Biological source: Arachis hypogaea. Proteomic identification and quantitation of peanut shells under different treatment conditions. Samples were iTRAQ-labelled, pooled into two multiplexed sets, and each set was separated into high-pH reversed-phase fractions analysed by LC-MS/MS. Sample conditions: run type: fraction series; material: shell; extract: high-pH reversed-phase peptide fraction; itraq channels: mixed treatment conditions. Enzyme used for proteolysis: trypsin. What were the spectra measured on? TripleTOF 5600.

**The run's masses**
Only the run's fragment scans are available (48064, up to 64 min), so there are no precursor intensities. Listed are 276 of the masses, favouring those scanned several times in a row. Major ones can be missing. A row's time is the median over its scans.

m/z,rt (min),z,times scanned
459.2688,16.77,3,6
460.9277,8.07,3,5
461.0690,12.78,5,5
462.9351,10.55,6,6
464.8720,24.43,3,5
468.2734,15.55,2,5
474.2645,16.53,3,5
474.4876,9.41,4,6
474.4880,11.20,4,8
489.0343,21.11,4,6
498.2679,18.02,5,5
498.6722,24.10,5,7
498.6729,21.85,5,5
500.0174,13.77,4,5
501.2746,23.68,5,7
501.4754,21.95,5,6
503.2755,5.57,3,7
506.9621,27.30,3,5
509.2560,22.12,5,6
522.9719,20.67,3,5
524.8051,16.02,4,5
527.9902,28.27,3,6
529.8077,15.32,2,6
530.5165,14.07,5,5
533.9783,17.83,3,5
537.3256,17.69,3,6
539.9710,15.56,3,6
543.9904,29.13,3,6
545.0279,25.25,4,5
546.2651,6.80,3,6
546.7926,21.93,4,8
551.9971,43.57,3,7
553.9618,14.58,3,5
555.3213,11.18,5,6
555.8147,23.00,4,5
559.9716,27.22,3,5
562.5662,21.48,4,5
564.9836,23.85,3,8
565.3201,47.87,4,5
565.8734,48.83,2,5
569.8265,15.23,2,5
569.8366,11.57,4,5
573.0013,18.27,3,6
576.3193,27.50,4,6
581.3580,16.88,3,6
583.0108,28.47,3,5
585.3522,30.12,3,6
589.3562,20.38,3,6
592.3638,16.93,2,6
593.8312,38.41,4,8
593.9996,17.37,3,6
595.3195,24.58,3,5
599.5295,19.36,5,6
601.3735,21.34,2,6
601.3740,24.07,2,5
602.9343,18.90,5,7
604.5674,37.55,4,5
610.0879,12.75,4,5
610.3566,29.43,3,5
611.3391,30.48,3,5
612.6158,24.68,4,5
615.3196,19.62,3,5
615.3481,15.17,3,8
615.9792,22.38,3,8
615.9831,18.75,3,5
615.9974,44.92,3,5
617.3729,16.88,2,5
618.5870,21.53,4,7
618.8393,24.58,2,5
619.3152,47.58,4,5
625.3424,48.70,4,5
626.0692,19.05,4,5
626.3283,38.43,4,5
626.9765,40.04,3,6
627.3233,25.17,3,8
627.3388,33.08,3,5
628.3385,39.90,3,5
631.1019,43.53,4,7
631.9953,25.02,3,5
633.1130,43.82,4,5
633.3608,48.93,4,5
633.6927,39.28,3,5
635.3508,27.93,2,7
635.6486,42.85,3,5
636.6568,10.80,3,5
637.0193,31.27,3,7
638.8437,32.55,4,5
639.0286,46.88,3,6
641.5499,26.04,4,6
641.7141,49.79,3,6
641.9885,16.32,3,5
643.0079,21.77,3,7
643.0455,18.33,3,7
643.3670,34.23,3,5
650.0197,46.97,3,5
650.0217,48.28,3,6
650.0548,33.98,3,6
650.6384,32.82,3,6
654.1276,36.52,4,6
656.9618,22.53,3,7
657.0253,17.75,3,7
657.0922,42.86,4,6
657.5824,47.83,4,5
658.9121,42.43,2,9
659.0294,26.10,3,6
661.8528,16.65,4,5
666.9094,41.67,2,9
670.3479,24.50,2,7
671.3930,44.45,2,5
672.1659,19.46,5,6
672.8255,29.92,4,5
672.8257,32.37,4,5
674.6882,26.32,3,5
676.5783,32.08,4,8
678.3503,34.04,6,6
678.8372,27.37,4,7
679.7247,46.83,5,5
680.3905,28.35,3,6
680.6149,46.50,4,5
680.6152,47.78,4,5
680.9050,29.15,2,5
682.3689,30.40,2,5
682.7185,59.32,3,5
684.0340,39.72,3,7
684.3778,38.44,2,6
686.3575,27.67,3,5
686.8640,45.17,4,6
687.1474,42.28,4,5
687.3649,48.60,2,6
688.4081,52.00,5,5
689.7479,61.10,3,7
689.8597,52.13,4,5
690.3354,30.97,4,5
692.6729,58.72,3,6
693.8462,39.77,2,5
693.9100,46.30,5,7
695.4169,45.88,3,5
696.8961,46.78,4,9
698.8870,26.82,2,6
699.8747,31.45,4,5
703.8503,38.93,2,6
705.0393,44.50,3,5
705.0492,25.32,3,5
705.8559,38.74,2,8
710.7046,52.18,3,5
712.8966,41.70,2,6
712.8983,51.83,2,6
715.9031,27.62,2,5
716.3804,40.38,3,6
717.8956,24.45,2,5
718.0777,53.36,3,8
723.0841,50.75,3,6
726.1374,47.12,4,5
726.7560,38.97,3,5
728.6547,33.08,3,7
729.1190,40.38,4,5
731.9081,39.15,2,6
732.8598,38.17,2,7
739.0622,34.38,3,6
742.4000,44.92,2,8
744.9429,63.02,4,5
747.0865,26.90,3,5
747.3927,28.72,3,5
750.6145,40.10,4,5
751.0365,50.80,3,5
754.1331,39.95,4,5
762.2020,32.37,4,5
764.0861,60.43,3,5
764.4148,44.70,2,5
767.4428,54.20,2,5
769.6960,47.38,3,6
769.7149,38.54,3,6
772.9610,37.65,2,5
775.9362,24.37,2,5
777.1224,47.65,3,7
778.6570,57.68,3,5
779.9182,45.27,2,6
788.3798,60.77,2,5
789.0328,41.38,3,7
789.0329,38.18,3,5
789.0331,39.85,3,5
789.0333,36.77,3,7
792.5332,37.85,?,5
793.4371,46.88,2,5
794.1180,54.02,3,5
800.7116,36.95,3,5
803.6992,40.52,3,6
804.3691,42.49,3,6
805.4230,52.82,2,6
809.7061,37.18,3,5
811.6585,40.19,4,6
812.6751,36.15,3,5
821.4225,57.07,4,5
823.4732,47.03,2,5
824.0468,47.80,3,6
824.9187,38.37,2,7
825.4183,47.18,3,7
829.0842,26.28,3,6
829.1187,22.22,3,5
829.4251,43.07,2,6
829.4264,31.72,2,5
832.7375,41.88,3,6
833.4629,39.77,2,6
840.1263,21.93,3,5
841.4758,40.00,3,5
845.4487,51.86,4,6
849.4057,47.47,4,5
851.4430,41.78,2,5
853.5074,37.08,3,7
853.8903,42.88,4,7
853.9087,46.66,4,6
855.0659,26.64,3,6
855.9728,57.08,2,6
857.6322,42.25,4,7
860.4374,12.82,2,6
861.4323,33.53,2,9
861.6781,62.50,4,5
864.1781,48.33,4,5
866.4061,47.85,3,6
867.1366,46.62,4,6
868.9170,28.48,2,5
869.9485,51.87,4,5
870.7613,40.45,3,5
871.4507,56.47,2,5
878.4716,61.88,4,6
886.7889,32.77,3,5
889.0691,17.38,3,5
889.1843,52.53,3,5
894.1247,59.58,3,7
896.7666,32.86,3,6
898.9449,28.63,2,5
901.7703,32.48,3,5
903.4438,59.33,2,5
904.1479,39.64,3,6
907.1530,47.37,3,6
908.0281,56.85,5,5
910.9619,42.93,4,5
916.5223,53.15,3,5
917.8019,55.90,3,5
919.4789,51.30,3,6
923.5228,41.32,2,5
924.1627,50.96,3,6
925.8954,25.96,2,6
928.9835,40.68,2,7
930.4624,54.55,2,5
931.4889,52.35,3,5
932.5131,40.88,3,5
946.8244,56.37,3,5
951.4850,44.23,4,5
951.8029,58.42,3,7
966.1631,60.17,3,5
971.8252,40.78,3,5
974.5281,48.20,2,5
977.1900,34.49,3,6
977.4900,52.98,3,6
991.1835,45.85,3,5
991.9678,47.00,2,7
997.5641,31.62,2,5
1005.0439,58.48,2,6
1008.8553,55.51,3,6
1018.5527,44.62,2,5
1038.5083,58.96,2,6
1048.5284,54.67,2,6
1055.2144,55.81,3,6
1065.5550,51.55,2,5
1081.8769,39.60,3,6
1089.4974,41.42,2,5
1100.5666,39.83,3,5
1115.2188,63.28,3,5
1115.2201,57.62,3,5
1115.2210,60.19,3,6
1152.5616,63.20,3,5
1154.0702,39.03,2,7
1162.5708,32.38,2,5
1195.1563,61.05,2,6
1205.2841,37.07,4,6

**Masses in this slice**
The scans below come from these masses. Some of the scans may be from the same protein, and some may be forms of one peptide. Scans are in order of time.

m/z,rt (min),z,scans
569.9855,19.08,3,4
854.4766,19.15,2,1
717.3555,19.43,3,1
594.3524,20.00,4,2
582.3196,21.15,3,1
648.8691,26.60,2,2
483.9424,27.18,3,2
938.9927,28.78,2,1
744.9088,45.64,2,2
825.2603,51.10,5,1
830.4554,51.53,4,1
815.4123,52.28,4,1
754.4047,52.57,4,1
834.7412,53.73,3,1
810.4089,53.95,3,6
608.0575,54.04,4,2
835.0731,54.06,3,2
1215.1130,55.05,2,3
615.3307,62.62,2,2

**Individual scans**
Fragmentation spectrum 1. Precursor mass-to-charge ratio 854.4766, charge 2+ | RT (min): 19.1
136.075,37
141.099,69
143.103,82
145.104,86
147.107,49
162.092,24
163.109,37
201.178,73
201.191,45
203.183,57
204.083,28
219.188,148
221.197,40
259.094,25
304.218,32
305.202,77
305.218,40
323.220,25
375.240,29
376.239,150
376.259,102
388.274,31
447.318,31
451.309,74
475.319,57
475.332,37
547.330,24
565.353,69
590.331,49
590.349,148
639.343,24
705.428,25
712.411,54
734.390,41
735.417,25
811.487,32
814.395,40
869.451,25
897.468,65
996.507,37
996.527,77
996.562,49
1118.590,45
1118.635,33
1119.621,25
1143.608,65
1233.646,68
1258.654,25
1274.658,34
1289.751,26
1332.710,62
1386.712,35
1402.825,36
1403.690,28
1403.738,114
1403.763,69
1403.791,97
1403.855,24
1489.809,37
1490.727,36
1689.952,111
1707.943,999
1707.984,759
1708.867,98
Leading candidate: [iTRAQ8plex]-AVDGSYVFNK[iTRAQ8plex], very strong
Source protein: Guanosine nucleotide diphosphate dissociation inhibitor (Ahy_A03g010704, A0A445DN92)
Peak assignments:
  451.31 y1
  565.35 y2
  811.49 y4
  1118.64 y7
  1233.65 y8
  1332.71 y9
  475.32 b2
  590.35 b3
  734.39 b5
  897.47 b6
  996.53 b7
  1143.61 b8
  447.32 a2
  1707.94 prec
  136.08 imm(Y)

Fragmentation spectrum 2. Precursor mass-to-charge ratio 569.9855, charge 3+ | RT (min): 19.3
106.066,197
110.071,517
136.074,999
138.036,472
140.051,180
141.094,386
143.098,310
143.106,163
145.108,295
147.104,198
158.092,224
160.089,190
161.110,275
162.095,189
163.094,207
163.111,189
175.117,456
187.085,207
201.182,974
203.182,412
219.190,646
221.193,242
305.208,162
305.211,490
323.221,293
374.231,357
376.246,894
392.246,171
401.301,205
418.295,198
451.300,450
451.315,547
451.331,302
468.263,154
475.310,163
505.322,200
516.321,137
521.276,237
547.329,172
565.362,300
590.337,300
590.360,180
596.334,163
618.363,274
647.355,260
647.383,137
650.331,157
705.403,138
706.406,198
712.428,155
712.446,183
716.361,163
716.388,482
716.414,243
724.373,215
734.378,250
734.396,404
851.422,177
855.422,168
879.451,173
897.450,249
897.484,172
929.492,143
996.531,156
Same neutral mass as scan 1, at another charge and at about the same time. Recurring here: that scan's b2, b3, b5, b6, b7, y1 and y2.
Leading candidate: [iTRAQ8plex]-AVDGSYVFNK[iTRAQ8plex], very strong
Source protein: Guanosine nucleotide diphosphate dissociation inhibitor (Ahy_A03g010704, A0A445DN92)
Peak assignments:
  451.32 y1
  565.36 y2
  712.43 y3
  376.25 b1
  475.31 b2
  590.34 b3
  647.36 b4
  734.40 b5
  897.45 b6
  996.53 b7
  716.39 b5-H2O
  879.45 b6-H2O
  136.07 imm(Y)
  305.21 intact tag

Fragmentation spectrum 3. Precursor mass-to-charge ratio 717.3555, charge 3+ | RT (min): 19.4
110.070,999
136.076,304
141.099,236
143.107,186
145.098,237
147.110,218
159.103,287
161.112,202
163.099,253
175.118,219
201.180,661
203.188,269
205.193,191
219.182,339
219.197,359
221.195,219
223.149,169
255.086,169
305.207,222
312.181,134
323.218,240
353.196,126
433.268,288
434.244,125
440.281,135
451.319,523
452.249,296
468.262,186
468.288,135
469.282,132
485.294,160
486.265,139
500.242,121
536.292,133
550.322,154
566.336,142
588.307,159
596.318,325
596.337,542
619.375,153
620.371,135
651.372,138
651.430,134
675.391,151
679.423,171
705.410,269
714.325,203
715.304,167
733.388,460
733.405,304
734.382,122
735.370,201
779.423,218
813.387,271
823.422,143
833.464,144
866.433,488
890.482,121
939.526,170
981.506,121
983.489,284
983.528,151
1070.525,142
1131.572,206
Leading candidate: [iTRAQ8plex]-QQSSMMAVGLVGESEHR, strong
Source protein: YTH domain-containing family protein (Ahy_A04g021665, A0A445DL82)
Peak assignments:
  175.12 y1
  312.18 y2
  714.33 y6
  813.39 y7
  983.49 y9
  433.27 b1
  866.43 b5
  620.37 a3
  110.07 imm(H)

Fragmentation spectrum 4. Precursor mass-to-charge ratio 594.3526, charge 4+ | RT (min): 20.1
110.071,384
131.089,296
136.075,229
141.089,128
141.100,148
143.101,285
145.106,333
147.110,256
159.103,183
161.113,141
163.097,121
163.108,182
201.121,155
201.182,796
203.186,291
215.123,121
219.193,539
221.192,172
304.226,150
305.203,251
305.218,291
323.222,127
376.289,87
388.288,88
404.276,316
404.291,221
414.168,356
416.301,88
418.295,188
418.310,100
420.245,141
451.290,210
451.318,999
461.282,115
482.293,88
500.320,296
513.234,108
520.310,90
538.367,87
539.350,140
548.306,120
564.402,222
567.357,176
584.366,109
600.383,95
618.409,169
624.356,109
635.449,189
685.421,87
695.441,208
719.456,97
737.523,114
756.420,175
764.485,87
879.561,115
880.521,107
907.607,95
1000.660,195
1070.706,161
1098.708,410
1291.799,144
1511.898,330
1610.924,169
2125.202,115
Leading candidate: [iTRAQ8plex]-VYK[iTRAQ8plex]VPSNDVEALK[iTRAQ8plex], very strong
Source protein: Guanosine nucleotide diphosphate dissociation inhibitor (Ahy_A03g010704, A0A445DN92)
Peak assignments:
  451.32 y1
  564.40 y2
  635.45 y3
  764.49 y4
  404.28 b1
  500.32 b3++
  1098.71 b4
  1511.90 b8
  1610.92 b9
  618.41 y3-NH3
  376.29 a1
  539.35 a2
  513.23 PSNDV internal
  695.44 YK[iTRAQ8plex]V internal
  136.08 imm(Y)

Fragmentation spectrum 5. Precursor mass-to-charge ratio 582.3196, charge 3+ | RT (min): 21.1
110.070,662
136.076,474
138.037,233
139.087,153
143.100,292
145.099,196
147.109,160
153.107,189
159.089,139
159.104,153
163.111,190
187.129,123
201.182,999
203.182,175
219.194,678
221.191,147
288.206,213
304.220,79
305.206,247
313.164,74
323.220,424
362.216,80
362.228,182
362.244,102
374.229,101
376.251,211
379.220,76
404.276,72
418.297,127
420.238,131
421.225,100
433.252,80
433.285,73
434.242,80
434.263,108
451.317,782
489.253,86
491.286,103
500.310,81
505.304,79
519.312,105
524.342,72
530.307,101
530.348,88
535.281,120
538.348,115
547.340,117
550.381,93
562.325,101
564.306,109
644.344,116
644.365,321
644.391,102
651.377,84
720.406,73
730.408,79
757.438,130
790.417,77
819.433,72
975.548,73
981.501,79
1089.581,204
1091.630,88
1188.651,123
Leading candidate: [iTRAQ8plex]-GPANISGDFMK[iTRAQ8plex], weak
Source protein: YTH domain-containing family protein (Ahy_A04g021665, A0A445DL82), if the peptide is right
Peak assignments:
  451.32 y1
  362.23 b1
  644.37 b4
  757.44 b5

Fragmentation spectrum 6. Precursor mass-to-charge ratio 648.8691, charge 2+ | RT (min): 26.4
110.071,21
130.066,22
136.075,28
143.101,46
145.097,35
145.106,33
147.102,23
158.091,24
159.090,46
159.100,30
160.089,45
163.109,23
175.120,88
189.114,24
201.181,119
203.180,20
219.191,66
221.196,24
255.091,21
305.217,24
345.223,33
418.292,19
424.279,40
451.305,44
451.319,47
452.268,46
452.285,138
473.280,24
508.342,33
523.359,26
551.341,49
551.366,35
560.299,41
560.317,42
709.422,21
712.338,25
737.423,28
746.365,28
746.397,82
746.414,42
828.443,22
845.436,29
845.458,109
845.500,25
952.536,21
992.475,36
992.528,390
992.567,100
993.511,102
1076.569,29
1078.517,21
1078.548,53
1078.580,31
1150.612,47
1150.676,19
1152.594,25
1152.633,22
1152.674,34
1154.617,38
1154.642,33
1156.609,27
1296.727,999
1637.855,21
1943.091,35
Leading candidate: [iTRAQ8plex]-FVWSQGIR, very strong
Source protein: 60S ribosomal protein L31 (Ahy_A05g023340, A0A444YZH0)
Peak assignments:
  175.12 y1
  345.22 y3
  473.28 y4
  560.32 y5
  746.40 y6
  845.46 y7
  452.29 b1
  551.34 b2
  737.42 b3
  952.54 b5
  158.09 y1-NH3
  828.44 y7-NH3
  992.53 b6-NH3
  424.28 a1
  523.36 a2
  709.42 a3
  159.09 imm(W)

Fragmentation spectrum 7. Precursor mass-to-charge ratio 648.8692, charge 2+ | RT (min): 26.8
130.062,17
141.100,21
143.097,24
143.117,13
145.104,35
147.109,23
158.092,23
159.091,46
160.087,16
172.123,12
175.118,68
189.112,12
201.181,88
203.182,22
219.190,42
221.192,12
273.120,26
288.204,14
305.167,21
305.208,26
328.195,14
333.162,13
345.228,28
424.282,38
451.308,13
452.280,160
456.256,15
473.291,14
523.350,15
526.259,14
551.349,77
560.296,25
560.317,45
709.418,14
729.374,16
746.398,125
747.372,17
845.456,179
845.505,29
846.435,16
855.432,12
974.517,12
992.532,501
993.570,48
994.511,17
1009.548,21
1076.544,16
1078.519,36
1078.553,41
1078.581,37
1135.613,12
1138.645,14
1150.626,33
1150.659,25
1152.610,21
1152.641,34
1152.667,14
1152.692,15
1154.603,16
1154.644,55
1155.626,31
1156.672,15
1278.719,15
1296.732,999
Same precursor as scan 6 and at about the same time. Shared peaks include scan 6's b1, b2, y1, y3, y4, y5, y6 and y7.
Leading candidate: [iTRAQ8plex]-FVWSQGIR, very strong
Source protein: 60S ribosomal protein L31 (Ahy_A05g023340, A0A444YZH0)
Peak assignments:
  175.12 y1
  288.20 y2
  345.23 y3
  473.29 y4
  560.32 y5
  746.40 y6
  845.46 y7
  452.28 b1
  551.35 b2
  1009.55 b6
  158.09 y1-NH3
  328.20 y3-NH3
  456.26 y4-NH3
  729.37 y6-NH3
  992.53 b6-NH3
  424.28 a1
  523.35 a2
  273.12 SQG internal
  159.09 imm(W)

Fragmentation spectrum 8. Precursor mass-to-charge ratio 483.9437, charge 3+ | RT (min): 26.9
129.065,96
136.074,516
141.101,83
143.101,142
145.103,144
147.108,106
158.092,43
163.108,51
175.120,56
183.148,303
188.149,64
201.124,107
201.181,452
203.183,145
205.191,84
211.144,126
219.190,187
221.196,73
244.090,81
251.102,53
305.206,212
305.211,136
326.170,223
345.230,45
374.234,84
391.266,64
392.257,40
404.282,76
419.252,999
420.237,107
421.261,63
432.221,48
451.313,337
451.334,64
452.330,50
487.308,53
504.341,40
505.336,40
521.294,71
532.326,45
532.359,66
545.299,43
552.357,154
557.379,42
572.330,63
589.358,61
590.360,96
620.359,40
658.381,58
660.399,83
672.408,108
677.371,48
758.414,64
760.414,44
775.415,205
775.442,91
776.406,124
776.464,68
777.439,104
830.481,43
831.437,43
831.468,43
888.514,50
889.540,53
Leading candidate: [iTRAQ8plex]-SEVTALLAEGR, strong
Source protein: Glucose-1-phosphate adenylyltransferase (Ahy_A01g000825, A0A445EL83)
Peak assignments:
  175.12 y1
  432.22 y4
  545.30 y5
  658.38 y6
  830.48 y8
  521.29 b2
  620.36 b3
  158.09 y1-NH3
  305.21 intact tag

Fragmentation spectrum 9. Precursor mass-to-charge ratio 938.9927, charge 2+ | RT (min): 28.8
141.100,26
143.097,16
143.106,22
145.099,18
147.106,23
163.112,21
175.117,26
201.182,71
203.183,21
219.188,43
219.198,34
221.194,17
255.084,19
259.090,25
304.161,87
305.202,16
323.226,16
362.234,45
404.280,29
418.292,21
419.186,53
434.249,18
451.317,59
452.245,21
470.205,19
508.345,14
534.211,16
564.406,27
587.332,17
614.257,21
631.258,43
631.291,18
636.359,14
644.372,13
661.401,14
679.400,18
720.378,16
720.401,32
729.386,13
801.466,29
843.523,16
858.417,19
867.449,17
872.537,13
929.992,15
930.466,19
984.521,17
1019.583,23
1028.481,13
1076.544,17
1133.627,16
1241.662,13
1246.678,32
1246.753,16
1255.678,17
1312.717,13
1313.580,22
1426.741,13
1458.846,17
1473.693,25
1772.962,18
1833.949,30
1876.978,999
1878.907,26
Leading candidate: [iTRAQ8plex]-GPQTLAFNLPN[Deamidated]DER, strong
Source protein: Nudix hydrolase domain-containing protein (Ahy_A04g021623, A0A445DL13)
Peak assignments:
  175.12 y1
  304.16 y2
  419.19 y3
  534.21 y4
  631.26 y5
  362.23 b1
  587.33 b3
  801.47 b5
  1019.58 b7
  1133.63 b8
  1246.68 b9
  929.99 prec-H2O++
  930.47 prec-NH3++

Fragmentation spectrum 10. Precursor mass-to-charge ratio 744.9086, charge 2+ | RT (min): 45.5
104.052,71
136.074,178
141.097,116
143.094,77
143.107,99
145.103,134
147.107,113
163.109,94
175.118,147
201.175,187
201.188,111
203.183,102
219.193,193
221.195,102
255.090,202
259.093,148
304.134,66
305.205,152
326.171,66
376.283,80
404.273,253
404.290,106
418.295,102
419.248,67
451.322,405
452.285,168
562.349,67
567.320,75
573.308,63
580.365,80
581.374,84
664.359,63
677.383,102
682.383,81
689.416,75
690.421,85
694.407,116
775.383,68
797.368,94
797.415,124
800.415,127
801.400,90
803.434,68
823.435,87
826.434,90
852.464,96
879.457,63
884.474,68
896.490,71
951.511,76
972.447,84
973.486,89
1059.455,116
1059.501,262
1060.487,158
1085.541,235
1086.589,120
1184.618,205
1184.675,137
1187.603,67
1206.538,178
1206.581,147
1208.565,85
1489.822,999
Leading candidate: [iTRAQ8plex]-VLGDYAFMLR, strong
Source protein: Uncharacterized protein (Ahy_B10g105865, A0A444X945)
Peak assignments:
  175.12 y1
  419.25 y3
  800.42 y6
  972.45 y8
  1085.54 y9
  404.27 b1
  689.42 b4
  852.46 b5
  376.28 a1
  104.05 imm(M)
  136.07 imm(Y)

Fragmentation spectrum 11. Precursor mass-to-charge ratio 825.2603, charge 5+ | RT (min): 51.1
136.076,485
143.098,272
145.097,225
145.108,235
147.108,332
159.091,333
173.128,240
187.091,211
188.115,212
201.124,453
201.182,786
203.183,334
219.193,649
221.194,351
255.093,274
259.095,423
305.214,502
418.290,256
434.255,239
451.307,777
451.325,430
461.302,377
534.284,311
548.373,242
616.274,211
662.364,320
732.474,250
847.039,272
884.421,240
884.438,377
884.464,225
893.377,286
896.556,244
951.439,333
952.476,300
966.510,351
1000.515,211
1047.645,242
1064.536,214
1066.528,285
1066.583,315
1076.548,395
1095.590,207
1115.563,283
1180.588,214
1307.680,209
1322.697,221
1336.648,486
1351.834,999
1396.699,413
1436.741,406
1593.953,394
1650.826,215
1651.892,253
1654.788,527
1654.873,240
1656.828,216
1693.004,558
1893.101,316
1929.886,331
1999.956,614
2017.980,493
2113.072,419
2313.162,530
Leading candidate: [iTRAQ8plex]-NDDEDAK[iTRAQ8plex]EELYSLVTVVEIPK[iTRAQ8plex]EEIK[iTRAQ8plex], very strong
Source protein: 60S ribosomal protein L31 (Ahy_A05g023340, A0A444YZH0)
Peak assignments:
  451.33 y1
  1351.83 y6
  1593.95 y8
  1693.00 y9
  896.56 y10++
  534.28 b2
  893.38 b5
  1396.70 b7
  1654.79 b9
  884.44 b10++
  2017.98 b12
  1115.56 b14++
  1999.96 b12-H2O
  2113.07 b13-H2O
  2313.16 b15-H2O
  136.08 imm(Y)
  305.21 intact tag

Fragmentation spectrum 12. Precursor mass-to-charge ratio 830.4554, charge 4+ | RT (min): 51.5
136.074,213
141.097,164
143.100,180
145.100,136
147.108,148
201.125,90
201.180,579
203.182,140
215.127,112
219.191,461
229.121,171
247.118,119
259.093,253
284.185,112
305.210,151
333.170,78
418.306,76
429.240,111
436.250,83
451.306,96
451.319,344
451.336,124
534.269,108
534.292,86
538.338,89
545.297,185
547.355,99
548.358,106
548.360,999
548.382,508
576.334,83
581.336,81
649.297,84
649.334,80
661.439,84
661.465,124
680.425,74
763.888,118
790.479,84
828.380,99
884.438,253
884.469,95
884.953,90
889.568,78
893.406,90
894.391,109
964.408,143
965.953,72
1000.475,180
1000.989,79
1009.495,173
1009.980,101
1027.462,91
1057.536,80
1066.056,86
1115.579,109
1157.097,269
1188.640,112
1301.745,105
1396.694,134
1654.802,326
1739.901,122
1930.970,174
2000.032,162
Relative to scan 11, the neutral mass is about 803.47 Da lighter. The peaks in common include that scan's b2, b7, b9, b10++, b14++ and y1. Moved by the same mass: that scan's y6 to 548.36 (y2 here).
Leading candidate: [iTRAQ8plex]-NDDEDAK[iTRAQ8plex]EELYSLVTVVEIPK[iTRAQ8plex], very strong
Source protein: 60S ribosomal protein L31 (Ahy_A05g023340, A0A444YZH0)
Peak assignments:
  451.32 y1
  548.36 y2
  661.47 y3
  889.57 y5
  534.29 b2
  649.30 b3
  964.41 b6
  1396.69 b7
  1654.80 b9
  884.44 b10++
  1930.97 b11
  1009.50 b12++
  1066.06 b13++
  1115.58 b14++
  1000.48 b12-H2O++
  1000.99 b12-NH3++
  1057.54 b13-NH3++
  1157.10 b15-H2O++
  136.07 imm(Y)

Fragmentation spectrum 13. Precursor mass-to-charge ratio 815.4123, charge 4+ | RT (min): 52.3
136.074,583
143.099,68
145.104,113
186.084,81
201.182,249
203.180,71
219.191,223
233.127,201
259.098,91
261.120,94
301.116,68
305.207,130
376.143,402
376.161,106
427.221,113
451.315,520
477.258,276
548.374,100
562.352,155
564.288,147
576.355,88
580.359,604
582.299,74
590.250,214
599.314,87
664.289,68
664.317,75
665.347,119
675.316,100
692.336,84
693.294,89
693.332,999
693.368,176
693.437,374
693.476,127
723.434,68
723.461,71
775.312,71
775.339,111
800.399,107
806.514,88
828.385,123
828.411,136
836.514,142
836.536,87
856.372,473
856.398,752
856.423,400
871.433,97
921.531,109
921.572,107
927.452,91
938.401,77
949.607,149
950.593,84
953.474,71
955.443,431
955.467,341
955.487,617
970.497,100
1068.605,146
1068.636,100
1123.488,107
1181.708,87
Leading candidate: [iTRAQ8plex]-GDSEYVPYDVDGQYGQLFDIIEK[iTRAQ8plex], very strong
Source protein: Nudix hydrolase domain-containing protein (Ahy_A04g021623, A0A445DL13)
Peak assignments:
  451.32 y1
  580.36 y2
  693.44 y3
  806.51 y4
  921.57 y5
  1068.64 y6
  1181.71 y7
  477.26 b2
  564.29 b3
  693.33 b4
  856.40 b5
  955.47 b6
  562.35 y2-H2O
  675.32 b4-H2O
  233.13 PY-CO internal
  261.12 PY internal
  136.07 imm(Y)
Likely co-fragmented peptide: [iTRAQ8plex]-TVAFLLPSIEVVANSPPTER, 3+, precursor 815.46. Ions: y5 599.31, b4 723.43, b5 836.51, y9 970.50

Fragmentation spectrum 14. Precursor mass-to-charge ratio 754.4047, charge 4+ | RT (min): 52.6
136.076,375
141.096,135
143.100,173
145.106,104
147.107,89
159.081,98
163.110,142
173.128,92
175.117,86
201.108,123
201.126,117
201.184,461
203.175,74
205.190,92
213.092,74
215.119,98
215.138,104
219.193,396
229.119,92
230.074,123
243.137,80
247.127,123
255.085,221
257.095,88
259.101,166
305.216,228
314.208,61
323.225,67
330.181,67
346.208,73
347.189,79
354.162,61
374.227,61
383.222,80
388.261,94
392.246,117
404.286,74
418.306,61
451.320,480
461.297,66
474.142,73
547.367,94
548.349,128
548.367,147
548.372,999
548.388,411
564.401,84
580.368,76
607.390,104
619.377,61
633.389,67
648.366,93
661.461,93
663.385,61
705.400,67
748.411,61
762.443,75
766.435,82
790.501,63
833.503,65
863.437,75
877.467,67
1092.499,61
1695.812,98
Compared with scan 12, the neutral mass is about 304.20 Da lighter. Shared peaks include that scan's y1, y2 and y3. Moved by the same mass: that scan's b7 to 1092.50.
Leading candidate: NDDEDAK[iTRAQ8plex]EELYSLVTVVEIPK[iTRAQ8plex], strong
Source protein: 60S ribosomal protein L31 (Ahy_A05g023340, A0A444YZH0)
Peak assignments:
  451.32 y1
  548.37 y2
  661.46 y3
  790.50 y4
  230.07 b2
  474.14 b4
  1092.50 b7
  314.21 LVT internal
  619.38 DAK[iTRAQ8plex] internal
  633.39 AK[iTRAQ8plex]E internal
  748.41 EDAK[iTRAQ8plex] internal
  136.08 imm(Y)
  305.22 intact tag

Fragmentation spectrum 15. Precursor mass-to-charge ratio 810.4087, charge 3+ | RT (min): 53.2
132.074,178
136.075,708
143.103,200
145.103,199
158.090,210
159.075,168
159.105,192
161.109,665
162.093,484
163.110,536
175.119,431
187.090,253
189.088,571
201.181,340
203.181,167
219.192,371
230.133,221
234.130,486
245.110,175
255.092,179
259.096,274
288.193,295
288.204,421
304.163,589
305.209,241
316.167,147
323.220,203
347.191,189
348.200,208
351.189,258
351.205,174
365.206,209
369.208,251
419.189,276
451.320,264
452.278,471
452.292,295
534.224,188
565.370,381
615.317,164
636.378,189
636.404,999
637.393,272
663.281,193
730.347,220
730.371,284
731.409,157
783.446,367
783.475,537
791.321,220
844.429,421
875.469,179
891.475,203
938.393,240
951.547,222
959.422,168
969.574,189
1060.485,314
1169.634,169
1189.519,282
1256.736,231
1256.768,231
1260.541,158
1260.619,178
Leading candidate: [iTRAQ8plex]-FIAFVSAEAETDNPESELR, very strong
Source protein: Guanosine nucleotide diphosphate dissociation inhibitor (Ahy_A03g010704, A0A445DN92)
Peak assignments:
  175.12 y1
  288.20 y2
  730.37 y6
  844.43 y7
  1060.49 y9
  1189.52 y10
  452.28 b1
  565.37 b2
  636.40 b3
  783.48 b4
  969.57 b6
  1169.63 b8
  158.09 y1-NH3
  615.32 y5-H2O
  951.55 b6-H2O

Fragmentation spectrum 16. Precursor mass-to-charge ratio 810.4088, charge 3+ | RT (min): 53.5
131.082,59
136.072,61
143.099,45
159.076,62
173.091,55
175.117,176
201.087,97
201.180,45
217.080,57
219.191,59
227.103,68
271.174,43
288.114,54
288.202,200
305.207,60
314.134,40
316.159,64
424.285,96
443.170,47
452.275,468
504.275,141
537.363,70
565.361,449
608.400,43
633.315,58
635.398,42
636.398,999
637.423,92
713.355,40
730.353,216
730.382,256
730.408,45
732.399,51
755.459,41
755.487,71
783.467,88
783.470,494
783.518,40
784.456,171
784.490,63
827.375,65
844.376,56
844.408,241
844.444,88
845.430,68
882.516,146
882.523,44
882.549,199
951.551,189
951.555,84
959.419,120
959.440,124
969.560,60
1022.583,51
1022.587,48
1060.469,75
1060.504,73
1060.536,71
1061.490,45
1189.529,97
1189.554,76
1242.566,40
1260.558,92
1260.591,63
Same precursor as scan 15 and at about the same time. Recurring here: that scan's b3, b4, b6, y1, y2, y6, y9 and y10.
Leading candidate: [iTRAQ8plex]-FIAFVSAEAETDNPESELR, very strong
Source protein: Guanosine nucleotide diphosphate dissociation inhibitor (Ahy_A03g010704, A0A445DN92)
Peak assignments:
  175.12 y1
  288.20 y2
  504.28 y4
  633.32 y5
  730.38 y6
  844.41 y7
  959.44 y8
  1060.50 y9
  1189.53 y10
  1260.56 y11
  452.28 b1
  565.36 b2
  636.40 b3
  783.47 b4
  882.55 b5
  969.56 b6
  271.17 y2-NH3
  713.36 y6-NH3
  827.38 y7-NH3
  1242.57 y11-H2O
  951.56 b6-H2O
  1022.59 b7-H2O
  424.29 a1
  537.36 a2
  608.40 a3
  131.08 SA-CO internal
  159.08 SA internal
  173.09 AE-CO internal
  201.09 AE internal
  217.08 TD internal
  227.10 PE internal
  314.13 PES internal

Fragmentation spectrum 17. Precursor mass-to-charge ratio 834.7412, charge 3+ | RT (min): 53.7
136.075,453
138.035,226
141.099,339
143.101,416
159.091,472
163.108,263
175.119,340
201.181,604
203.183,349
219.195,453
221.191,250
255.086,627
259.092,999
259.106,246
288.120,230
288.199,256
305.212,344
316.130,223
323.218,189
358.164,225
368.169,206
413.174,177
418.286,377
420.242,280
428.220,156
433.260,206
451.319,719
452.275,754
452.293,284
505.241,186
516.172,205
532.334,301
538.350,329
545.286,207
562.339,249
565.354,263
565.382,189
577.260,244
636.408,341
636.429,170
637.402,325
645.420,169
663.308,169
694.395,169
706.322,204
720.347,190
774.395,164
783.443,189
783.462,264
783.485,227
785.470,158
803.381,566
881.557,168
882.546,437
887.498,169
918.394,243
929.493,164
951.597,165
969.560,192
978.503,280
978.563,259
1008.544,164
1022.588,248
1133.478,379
Leading candidate: [iTRAQ8plex]-FIAFVSAEAETDNPEC[Carbamidomethyl]ELR, very strong
Source protein: a variant or close relative of Guanosine nucleotide diphosphate dissociation inhibitor (Ahy_A03g010704, A0A445DN92)
Peak assignments:
  175.12 y1
  288.20 y2
  577.26 y4
  706.32 y5
  803.38 y6
  1133.48 y9
  452.28 b1
  565.35 b2
  636.41 b3
  783.46 b4
  882.55 b5
  969.56 b6
  1022.59 b7-H2O
  516.17 PEC[Carbamidomethyl]E internal
  305.21 intact tag

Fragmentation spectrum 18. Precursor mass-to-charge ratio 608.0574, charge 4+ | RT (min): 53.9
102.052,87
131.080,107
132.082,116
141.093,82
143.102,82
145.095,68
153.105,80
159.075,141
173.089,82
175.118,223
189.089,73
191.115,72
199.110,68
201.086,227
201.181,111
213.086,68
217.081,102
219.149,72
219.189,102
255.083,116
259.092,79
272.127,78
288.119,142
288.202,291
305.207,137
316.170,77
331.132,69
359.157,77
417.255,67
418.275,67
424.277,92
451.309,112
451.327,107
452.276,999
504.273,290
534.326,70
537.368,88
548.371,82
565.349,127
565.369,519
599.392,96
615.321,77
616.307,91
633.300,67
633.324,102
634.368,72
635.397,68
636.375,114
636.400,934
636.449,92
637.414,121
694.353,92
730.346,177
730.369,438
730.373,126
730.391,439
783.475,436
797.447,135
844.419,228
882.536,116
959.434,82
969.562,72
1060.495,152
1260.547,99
Same neutral mass as scan 15, in a different charge state. Shared peaks include scan 15's b3, b4, b6, y1, y2, y6, y7 and y9.
Leading candidate: [iTRAQ8plex]-FIAFVSAEAETDNPESELR, very strong
Source protein: Guanosine nucleotide diphosphate dissociation inhibitor (Ahy_A03g010704, A0A445DN92)
Peak assignments:
  175.12 y1
  288.20 y2
  504.27 y4
  633.32 y5
  730.37 y6
  844.42 y7
  959.43 y8
  1060.50 y9
  1260.55 y11
  452.28 b1
  565.37 b2
  636.40 b3
  783.48 b4
  882.54 b5
  969.56 b6
  615.32 y5-H2O
  537.37 a2
  131.08 SA-CO internal
  159.08 SA internal
  173.09 AE-CO internal
  201.09 AE internal
  217.08 TD internal
  288.12 SAE internal
  359.16 SAEA internal

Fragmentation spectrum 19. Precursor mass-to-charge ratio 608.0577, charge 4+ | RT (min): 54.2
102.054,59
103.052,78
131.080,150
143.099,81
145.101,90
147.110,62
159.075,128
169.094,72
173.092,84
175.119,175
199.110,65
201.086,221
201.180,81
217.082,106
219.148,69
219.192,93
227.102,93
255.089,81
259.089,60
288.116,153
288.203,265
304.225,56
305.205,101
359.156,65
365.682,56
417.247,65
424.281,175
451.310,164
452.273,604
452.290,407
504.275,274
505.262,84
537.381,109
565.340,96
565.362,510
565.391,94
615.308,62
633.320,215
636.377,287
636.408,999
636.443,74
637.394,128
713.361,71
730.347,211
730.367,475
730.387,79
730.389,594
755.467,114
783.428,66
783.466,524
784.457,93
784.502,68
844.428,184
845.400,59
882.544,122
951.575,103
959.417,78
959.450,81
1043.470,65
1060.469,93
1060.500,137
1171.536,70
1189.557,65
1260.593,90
The same precursor as scan 18 and at about the same time. The peaks in common include that scan's y1, y2, y4, y5, y6, y7, y8 and y9.
Leading candidate: [iTRAQ8plex]-FIAFVSAEAETDNPESELR, very strong
Source protein: Guanosine nucleotide diphosphate dissociation inhibitor (Ahy_A03g010704, A0A445DN92)
Peak assignments:
  175.12 y1
  288.20 y2
  417.25 y3
  504.28 y4
  633.32 y5
  730.37 y6
  844.43 y7
  959.45 y8
  1060.50 y9
  1260.59 y11
  452.27 b1
  565.36 b2
  636.41 b3
  783.47 b4
  882.54 b5
  615.31 y5-H2O
  1043.47 y9-NH3
  1171.54 y10-H2O
  951.58 b6-H2O
  424.28 a1
  159.08 SA internal
  173.09 AE-CO internal
  201.09 AE internal
  217.08 TD internal
  227.10 PE internal
  288.12 SAE internal
  359.16 SAEA internal
  102.05 imm(E)

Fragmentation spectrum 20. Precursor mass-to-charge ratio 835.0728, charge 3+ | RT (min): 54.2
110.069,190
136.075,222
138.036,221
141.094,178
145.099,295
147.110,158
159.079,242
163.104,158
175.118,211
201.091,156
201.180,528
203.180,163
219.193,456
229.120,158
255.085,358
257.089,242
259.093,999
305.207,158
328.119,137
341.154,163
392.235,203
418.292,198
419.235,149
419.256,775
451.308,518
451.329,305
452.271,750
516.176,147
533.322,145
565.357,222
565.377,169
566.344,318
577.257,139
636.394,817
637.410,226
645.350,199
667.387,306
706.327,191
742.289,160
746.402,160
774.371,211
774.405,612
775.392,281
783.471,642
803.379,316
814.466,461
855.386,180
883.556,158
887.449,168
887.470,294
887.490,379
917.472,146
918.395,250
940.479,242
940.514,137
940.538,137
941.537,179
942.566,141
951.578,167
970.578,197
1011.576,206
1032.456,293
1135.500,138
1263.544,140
Leading candidate: [iTRAQ8plex]-FIAFVSAEAETDNPEC[Carbamidomethyl]ELR picked at isotope +1, very weak; alternatively [iTRAQ8plex]-FIAFVSAEAETDN[Deamidated]PEC[Carbamidomethyl]ELR, very weak
Source protein: a variant or close relative of Guanosine nucleotide diphosphate dissociation inhibitor (Ahy_A03g010704, A0A445DN92), if the peptide is right
Peak assignments (top candidate):
  175.12 y1
  706.33 y5
  803.38 y6
  1032.46 y8
  565.36 b2
  636.39 b3
  783.47 b4
  951.58 b6-H2O

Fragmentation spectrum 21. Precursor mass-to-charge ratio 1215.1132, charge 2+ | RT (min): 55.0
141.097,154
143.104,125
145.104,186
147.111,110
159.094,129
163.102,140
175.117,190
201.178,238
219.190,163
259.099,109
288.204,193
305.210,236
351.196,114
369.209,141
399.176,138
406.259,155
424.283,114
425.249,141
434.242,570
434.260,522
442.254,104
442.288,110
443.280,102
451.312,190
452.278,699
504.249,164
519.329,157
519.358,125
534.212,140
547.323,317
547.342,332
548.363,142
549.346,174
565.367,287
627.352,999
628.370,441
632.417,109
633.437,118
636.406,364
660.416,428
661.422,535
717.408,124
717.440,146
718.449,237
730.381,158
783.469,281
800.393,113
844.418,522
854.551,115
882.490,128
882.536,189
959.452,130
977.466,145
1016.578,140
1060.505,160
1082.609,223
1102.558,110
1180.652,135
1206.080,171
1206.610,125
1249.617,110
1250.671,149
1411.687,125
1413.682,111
Same neutral mass as scan 16, in a different charge state, but 2 min later. The peaks in common include that scan's b4, b5, y1, y2, y6, y7, y8 and y9.
Leading candidate: [iTRAQ8plex]-FIAFVSAEAETDNPESELR, very strong
Source protein: Guanosine nucleotide diphosphate dissociation inhibitor (Ahy_A03g010704, A0A445DN92)
Peak assignments:
  175.12 y1
  288.20 y2
  730.38 y6
  844.42 y7
  959.45 y8
  1060.51 y9
  452.28 b1
  565.37 b2
  636.41 b3
  783.47 b4
  882.54 b5
  424.28 a1
  854.55 a5
  1206.61 prec-NH3++

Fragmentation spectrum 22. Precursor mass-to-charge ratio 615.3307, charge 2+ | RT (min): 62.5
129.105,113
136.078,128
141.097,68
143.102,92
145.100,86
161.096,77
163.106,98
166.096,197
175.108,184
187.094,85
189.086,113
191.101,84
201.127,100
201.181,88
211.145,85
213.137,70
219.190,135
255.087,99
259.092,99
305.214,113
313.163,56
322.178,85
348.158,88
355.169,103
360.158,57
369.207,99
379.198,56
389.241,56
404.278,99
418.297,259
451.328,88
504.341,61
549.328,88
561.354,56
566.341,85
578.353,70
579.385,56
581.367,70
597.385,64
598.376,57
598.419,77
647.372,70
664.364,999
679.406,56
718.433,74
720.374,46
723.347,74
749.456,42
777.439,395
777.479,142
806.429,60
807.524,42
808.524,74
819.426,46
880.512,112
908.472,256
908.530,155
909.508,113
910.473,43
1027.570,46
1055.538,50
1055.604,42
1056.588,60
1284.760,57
Leading candidate: [iTRAQ8plex]-IMDLMFGV, very strong
Source protein: Nuclear pore complex protein NUP35 (Ahy_A02g004963, A0A445E5I6)
Peak assignments:
  175.11 y2
  322.18 y3
  418.30 b1
  549.33 b2
  664.36 b3
  777.44 b4
  908.47 b5
  1055.54 b6
  360.16 MDL internal

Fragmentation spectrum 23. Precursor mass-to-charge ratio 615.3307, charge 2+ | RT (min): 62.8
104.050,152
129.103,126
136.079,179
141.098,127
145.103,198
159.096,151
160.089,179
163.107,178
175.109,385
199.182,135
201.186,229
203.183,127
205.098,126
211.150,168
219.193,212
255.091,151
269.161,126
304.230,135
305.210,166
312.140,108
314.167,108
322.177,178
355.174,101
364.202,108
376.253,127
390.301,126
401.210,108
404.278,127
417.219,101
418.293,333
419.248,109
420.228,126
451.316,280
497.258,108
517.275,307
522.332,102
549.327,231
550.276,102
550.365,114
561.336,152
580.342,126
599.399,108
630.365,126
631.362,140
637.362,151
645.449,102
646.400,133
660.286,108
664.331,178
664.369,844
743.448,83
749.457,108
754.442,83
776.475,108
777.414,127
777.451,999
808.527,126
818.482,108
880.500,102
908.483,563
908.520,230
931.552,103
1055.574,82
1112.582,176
The same precursor as scan 22 and at about the same time. Shared peaks include scan 22's b1, b2, b3, b4, b5, y2 and y3.
Leading candidate: [iTRAQ8plex]-IMDLMFGV, very strong
Source protein: Nuclear pore complex protein NUP35 (Ahy_A02g004963, A0A445E5I6)
Peak assignments:
  175.11 y2
  322.18 y3
  418.29 b1
  549.33 b2
  664.37 b3
  777.45 b4
  908.48 b5
  1055.57 b6
  1112.58 b7
  390.30 a1
  749.46 a4
  880.50 a5
  104.05 imm(M)

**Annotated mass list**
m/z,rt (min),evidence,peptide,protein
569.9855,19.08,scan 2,[iTRAQ8plex]-AVDGSYVFNK[iTRAQ8plex],Guanosine nucleotide diphosphate dissociation inhibitor (A0A445DN92)
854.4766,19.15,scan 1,[iTRAQ8plex]-AVDGSYVFNK[iTRAQ8plex],Guanosine nucleotide diphosphate dissociation inhibitor (A0A445DN92)
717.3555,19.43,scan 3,[iTRAQ8plex]-QQSSMMAVGLVGESEHR,YTH domain-containing family protein (A0A445DL82)
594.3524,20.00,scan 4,[iTRAQ8plex]-VYK[iTRAQ8plex]VPSNDVEALK[iTRAQ8plex],Guanosine nucleotide diphosphate dissociation inhibitor (A0A445DN92)
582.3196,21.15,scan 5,[iTRAQ8plex]-GPANISGDFMK[iTRAQ8plex] (uncertain),"YTH domain-containing family protein (A0A445DL82), if the peptide is right"
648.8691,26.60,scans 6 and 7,[iTRAQ8plex]-FVWSQGIR,60S ribosomal protein L31 (A0A444YZH0)
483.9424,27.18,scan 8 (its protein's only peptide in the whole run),[iTRAQ8plex]-SEVTALLAEGR,Glucose-1-phosphate adenylyltransferase (A0A445EL83) (rests on one peptide)
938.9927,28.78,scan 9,[iTRAQ8plex]-GPQTLAFNLPN[Deamidated]DER,Nudix hydrolase domain-containing protein (A0A445DL13)
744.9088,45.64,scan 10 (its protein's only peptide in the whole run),[iTRAQ8plex]-VLGDYAFMLR,Uncharacterized protein (A0A444X945) (rests on one peptide)
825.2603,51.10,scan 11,[iTRAQ8plex]-NDDEDAK[iTRAQ8plex]EELYSLVTVVEIPK[iTRAQ8plex]EEIK[iTRAQ8plex],60S ribosomal protein L31 (A0A444YZH0)
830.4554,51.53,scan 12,[iTRAQ8plex]-NDDEDAK[iTRAQ8plex]EELYSLVTVVEIPK[iTRAQ8plex],60S ribosomal protein L31 (A0A444YZH0)
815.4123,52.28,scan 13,[iTRAQ8plex]-GDSEYVPYDVDGQYGQLFDIIEK[iTRAQ8plex],Nudix hydrolase domain-containing protein (A0A445DL13)
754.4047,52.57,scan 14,NDDEDAK[iTRAQ8plex]EELYSLVTVVEIPK[iTRAQ8plex],60S ribosomal protein L31 (A0A444YZH0)
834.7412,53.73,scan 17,[iTRAQ8plex]-FIAFVSAEAETDNPEC[Carbamidomethyl]ELR,a variant or close relative of Guanosine nucleotide diphosphate dissociation inhibitor (A0A445DN92)
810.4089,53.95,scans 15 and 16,[iTRAQ8plex]-FIAFVSAEAETDNPESELR,Guanosine nucleotide diphosphate dissociation inhibitor (A0A445DN92)
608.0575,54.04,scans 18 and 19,[iTRAQ8plex]-FIAFVSAEAETDNPESELR,Guanosine nucleotide diphosphate dissociation inhibitor (A0A445DN92)
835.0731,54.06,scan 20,[iTRAQ8plex]-FIAFVSAEAETDNPEC[Carbamidomethyl]ELR picked at isotope +1 (only a guess),"a variant or close relative of Guanosine nucleotide diphosphate dissociation inhibitor (A0A445DN92), if the peptide is right"
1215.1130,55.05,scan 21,[iTRAQ8plex]-FIAFVSAEAETDNPESELR,Guanosine nucleotide diphosphate dissociation inhibitor (A0A445DN92)
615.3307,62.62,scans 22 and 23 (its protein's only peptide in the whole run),[iTRAQ8plex]-IMDLMFGV,Nuclear pore complex protein NUP35 (A0A445E5I6) (rests on one peptide)

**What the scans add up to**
- Scans 1, 2, 4, 15, 16, 17, 18, 19 and 21: 4 peptides of Guanosine nucleotide diphosphate dissociation inhibitor (Ahy_A03g010704, A0A445DN92) or of its close relatives. Scan 20 may belong here too.
- Scans 6, 7, 11, 12 and 14: 3 peptides of 60S ribosomal protein L31 (Ahy_A05g023340, A0A444YZH0). These scans cover residues 63-70 and 85-109 of its 120 residues.
- Scans 9 and 13: 2 peptides of Nudix hydrolase domain-containing protein (Ahy_A04g021623, A0A445DL13). These scans cover residues 173-195 and 534-547 of its 798 residues.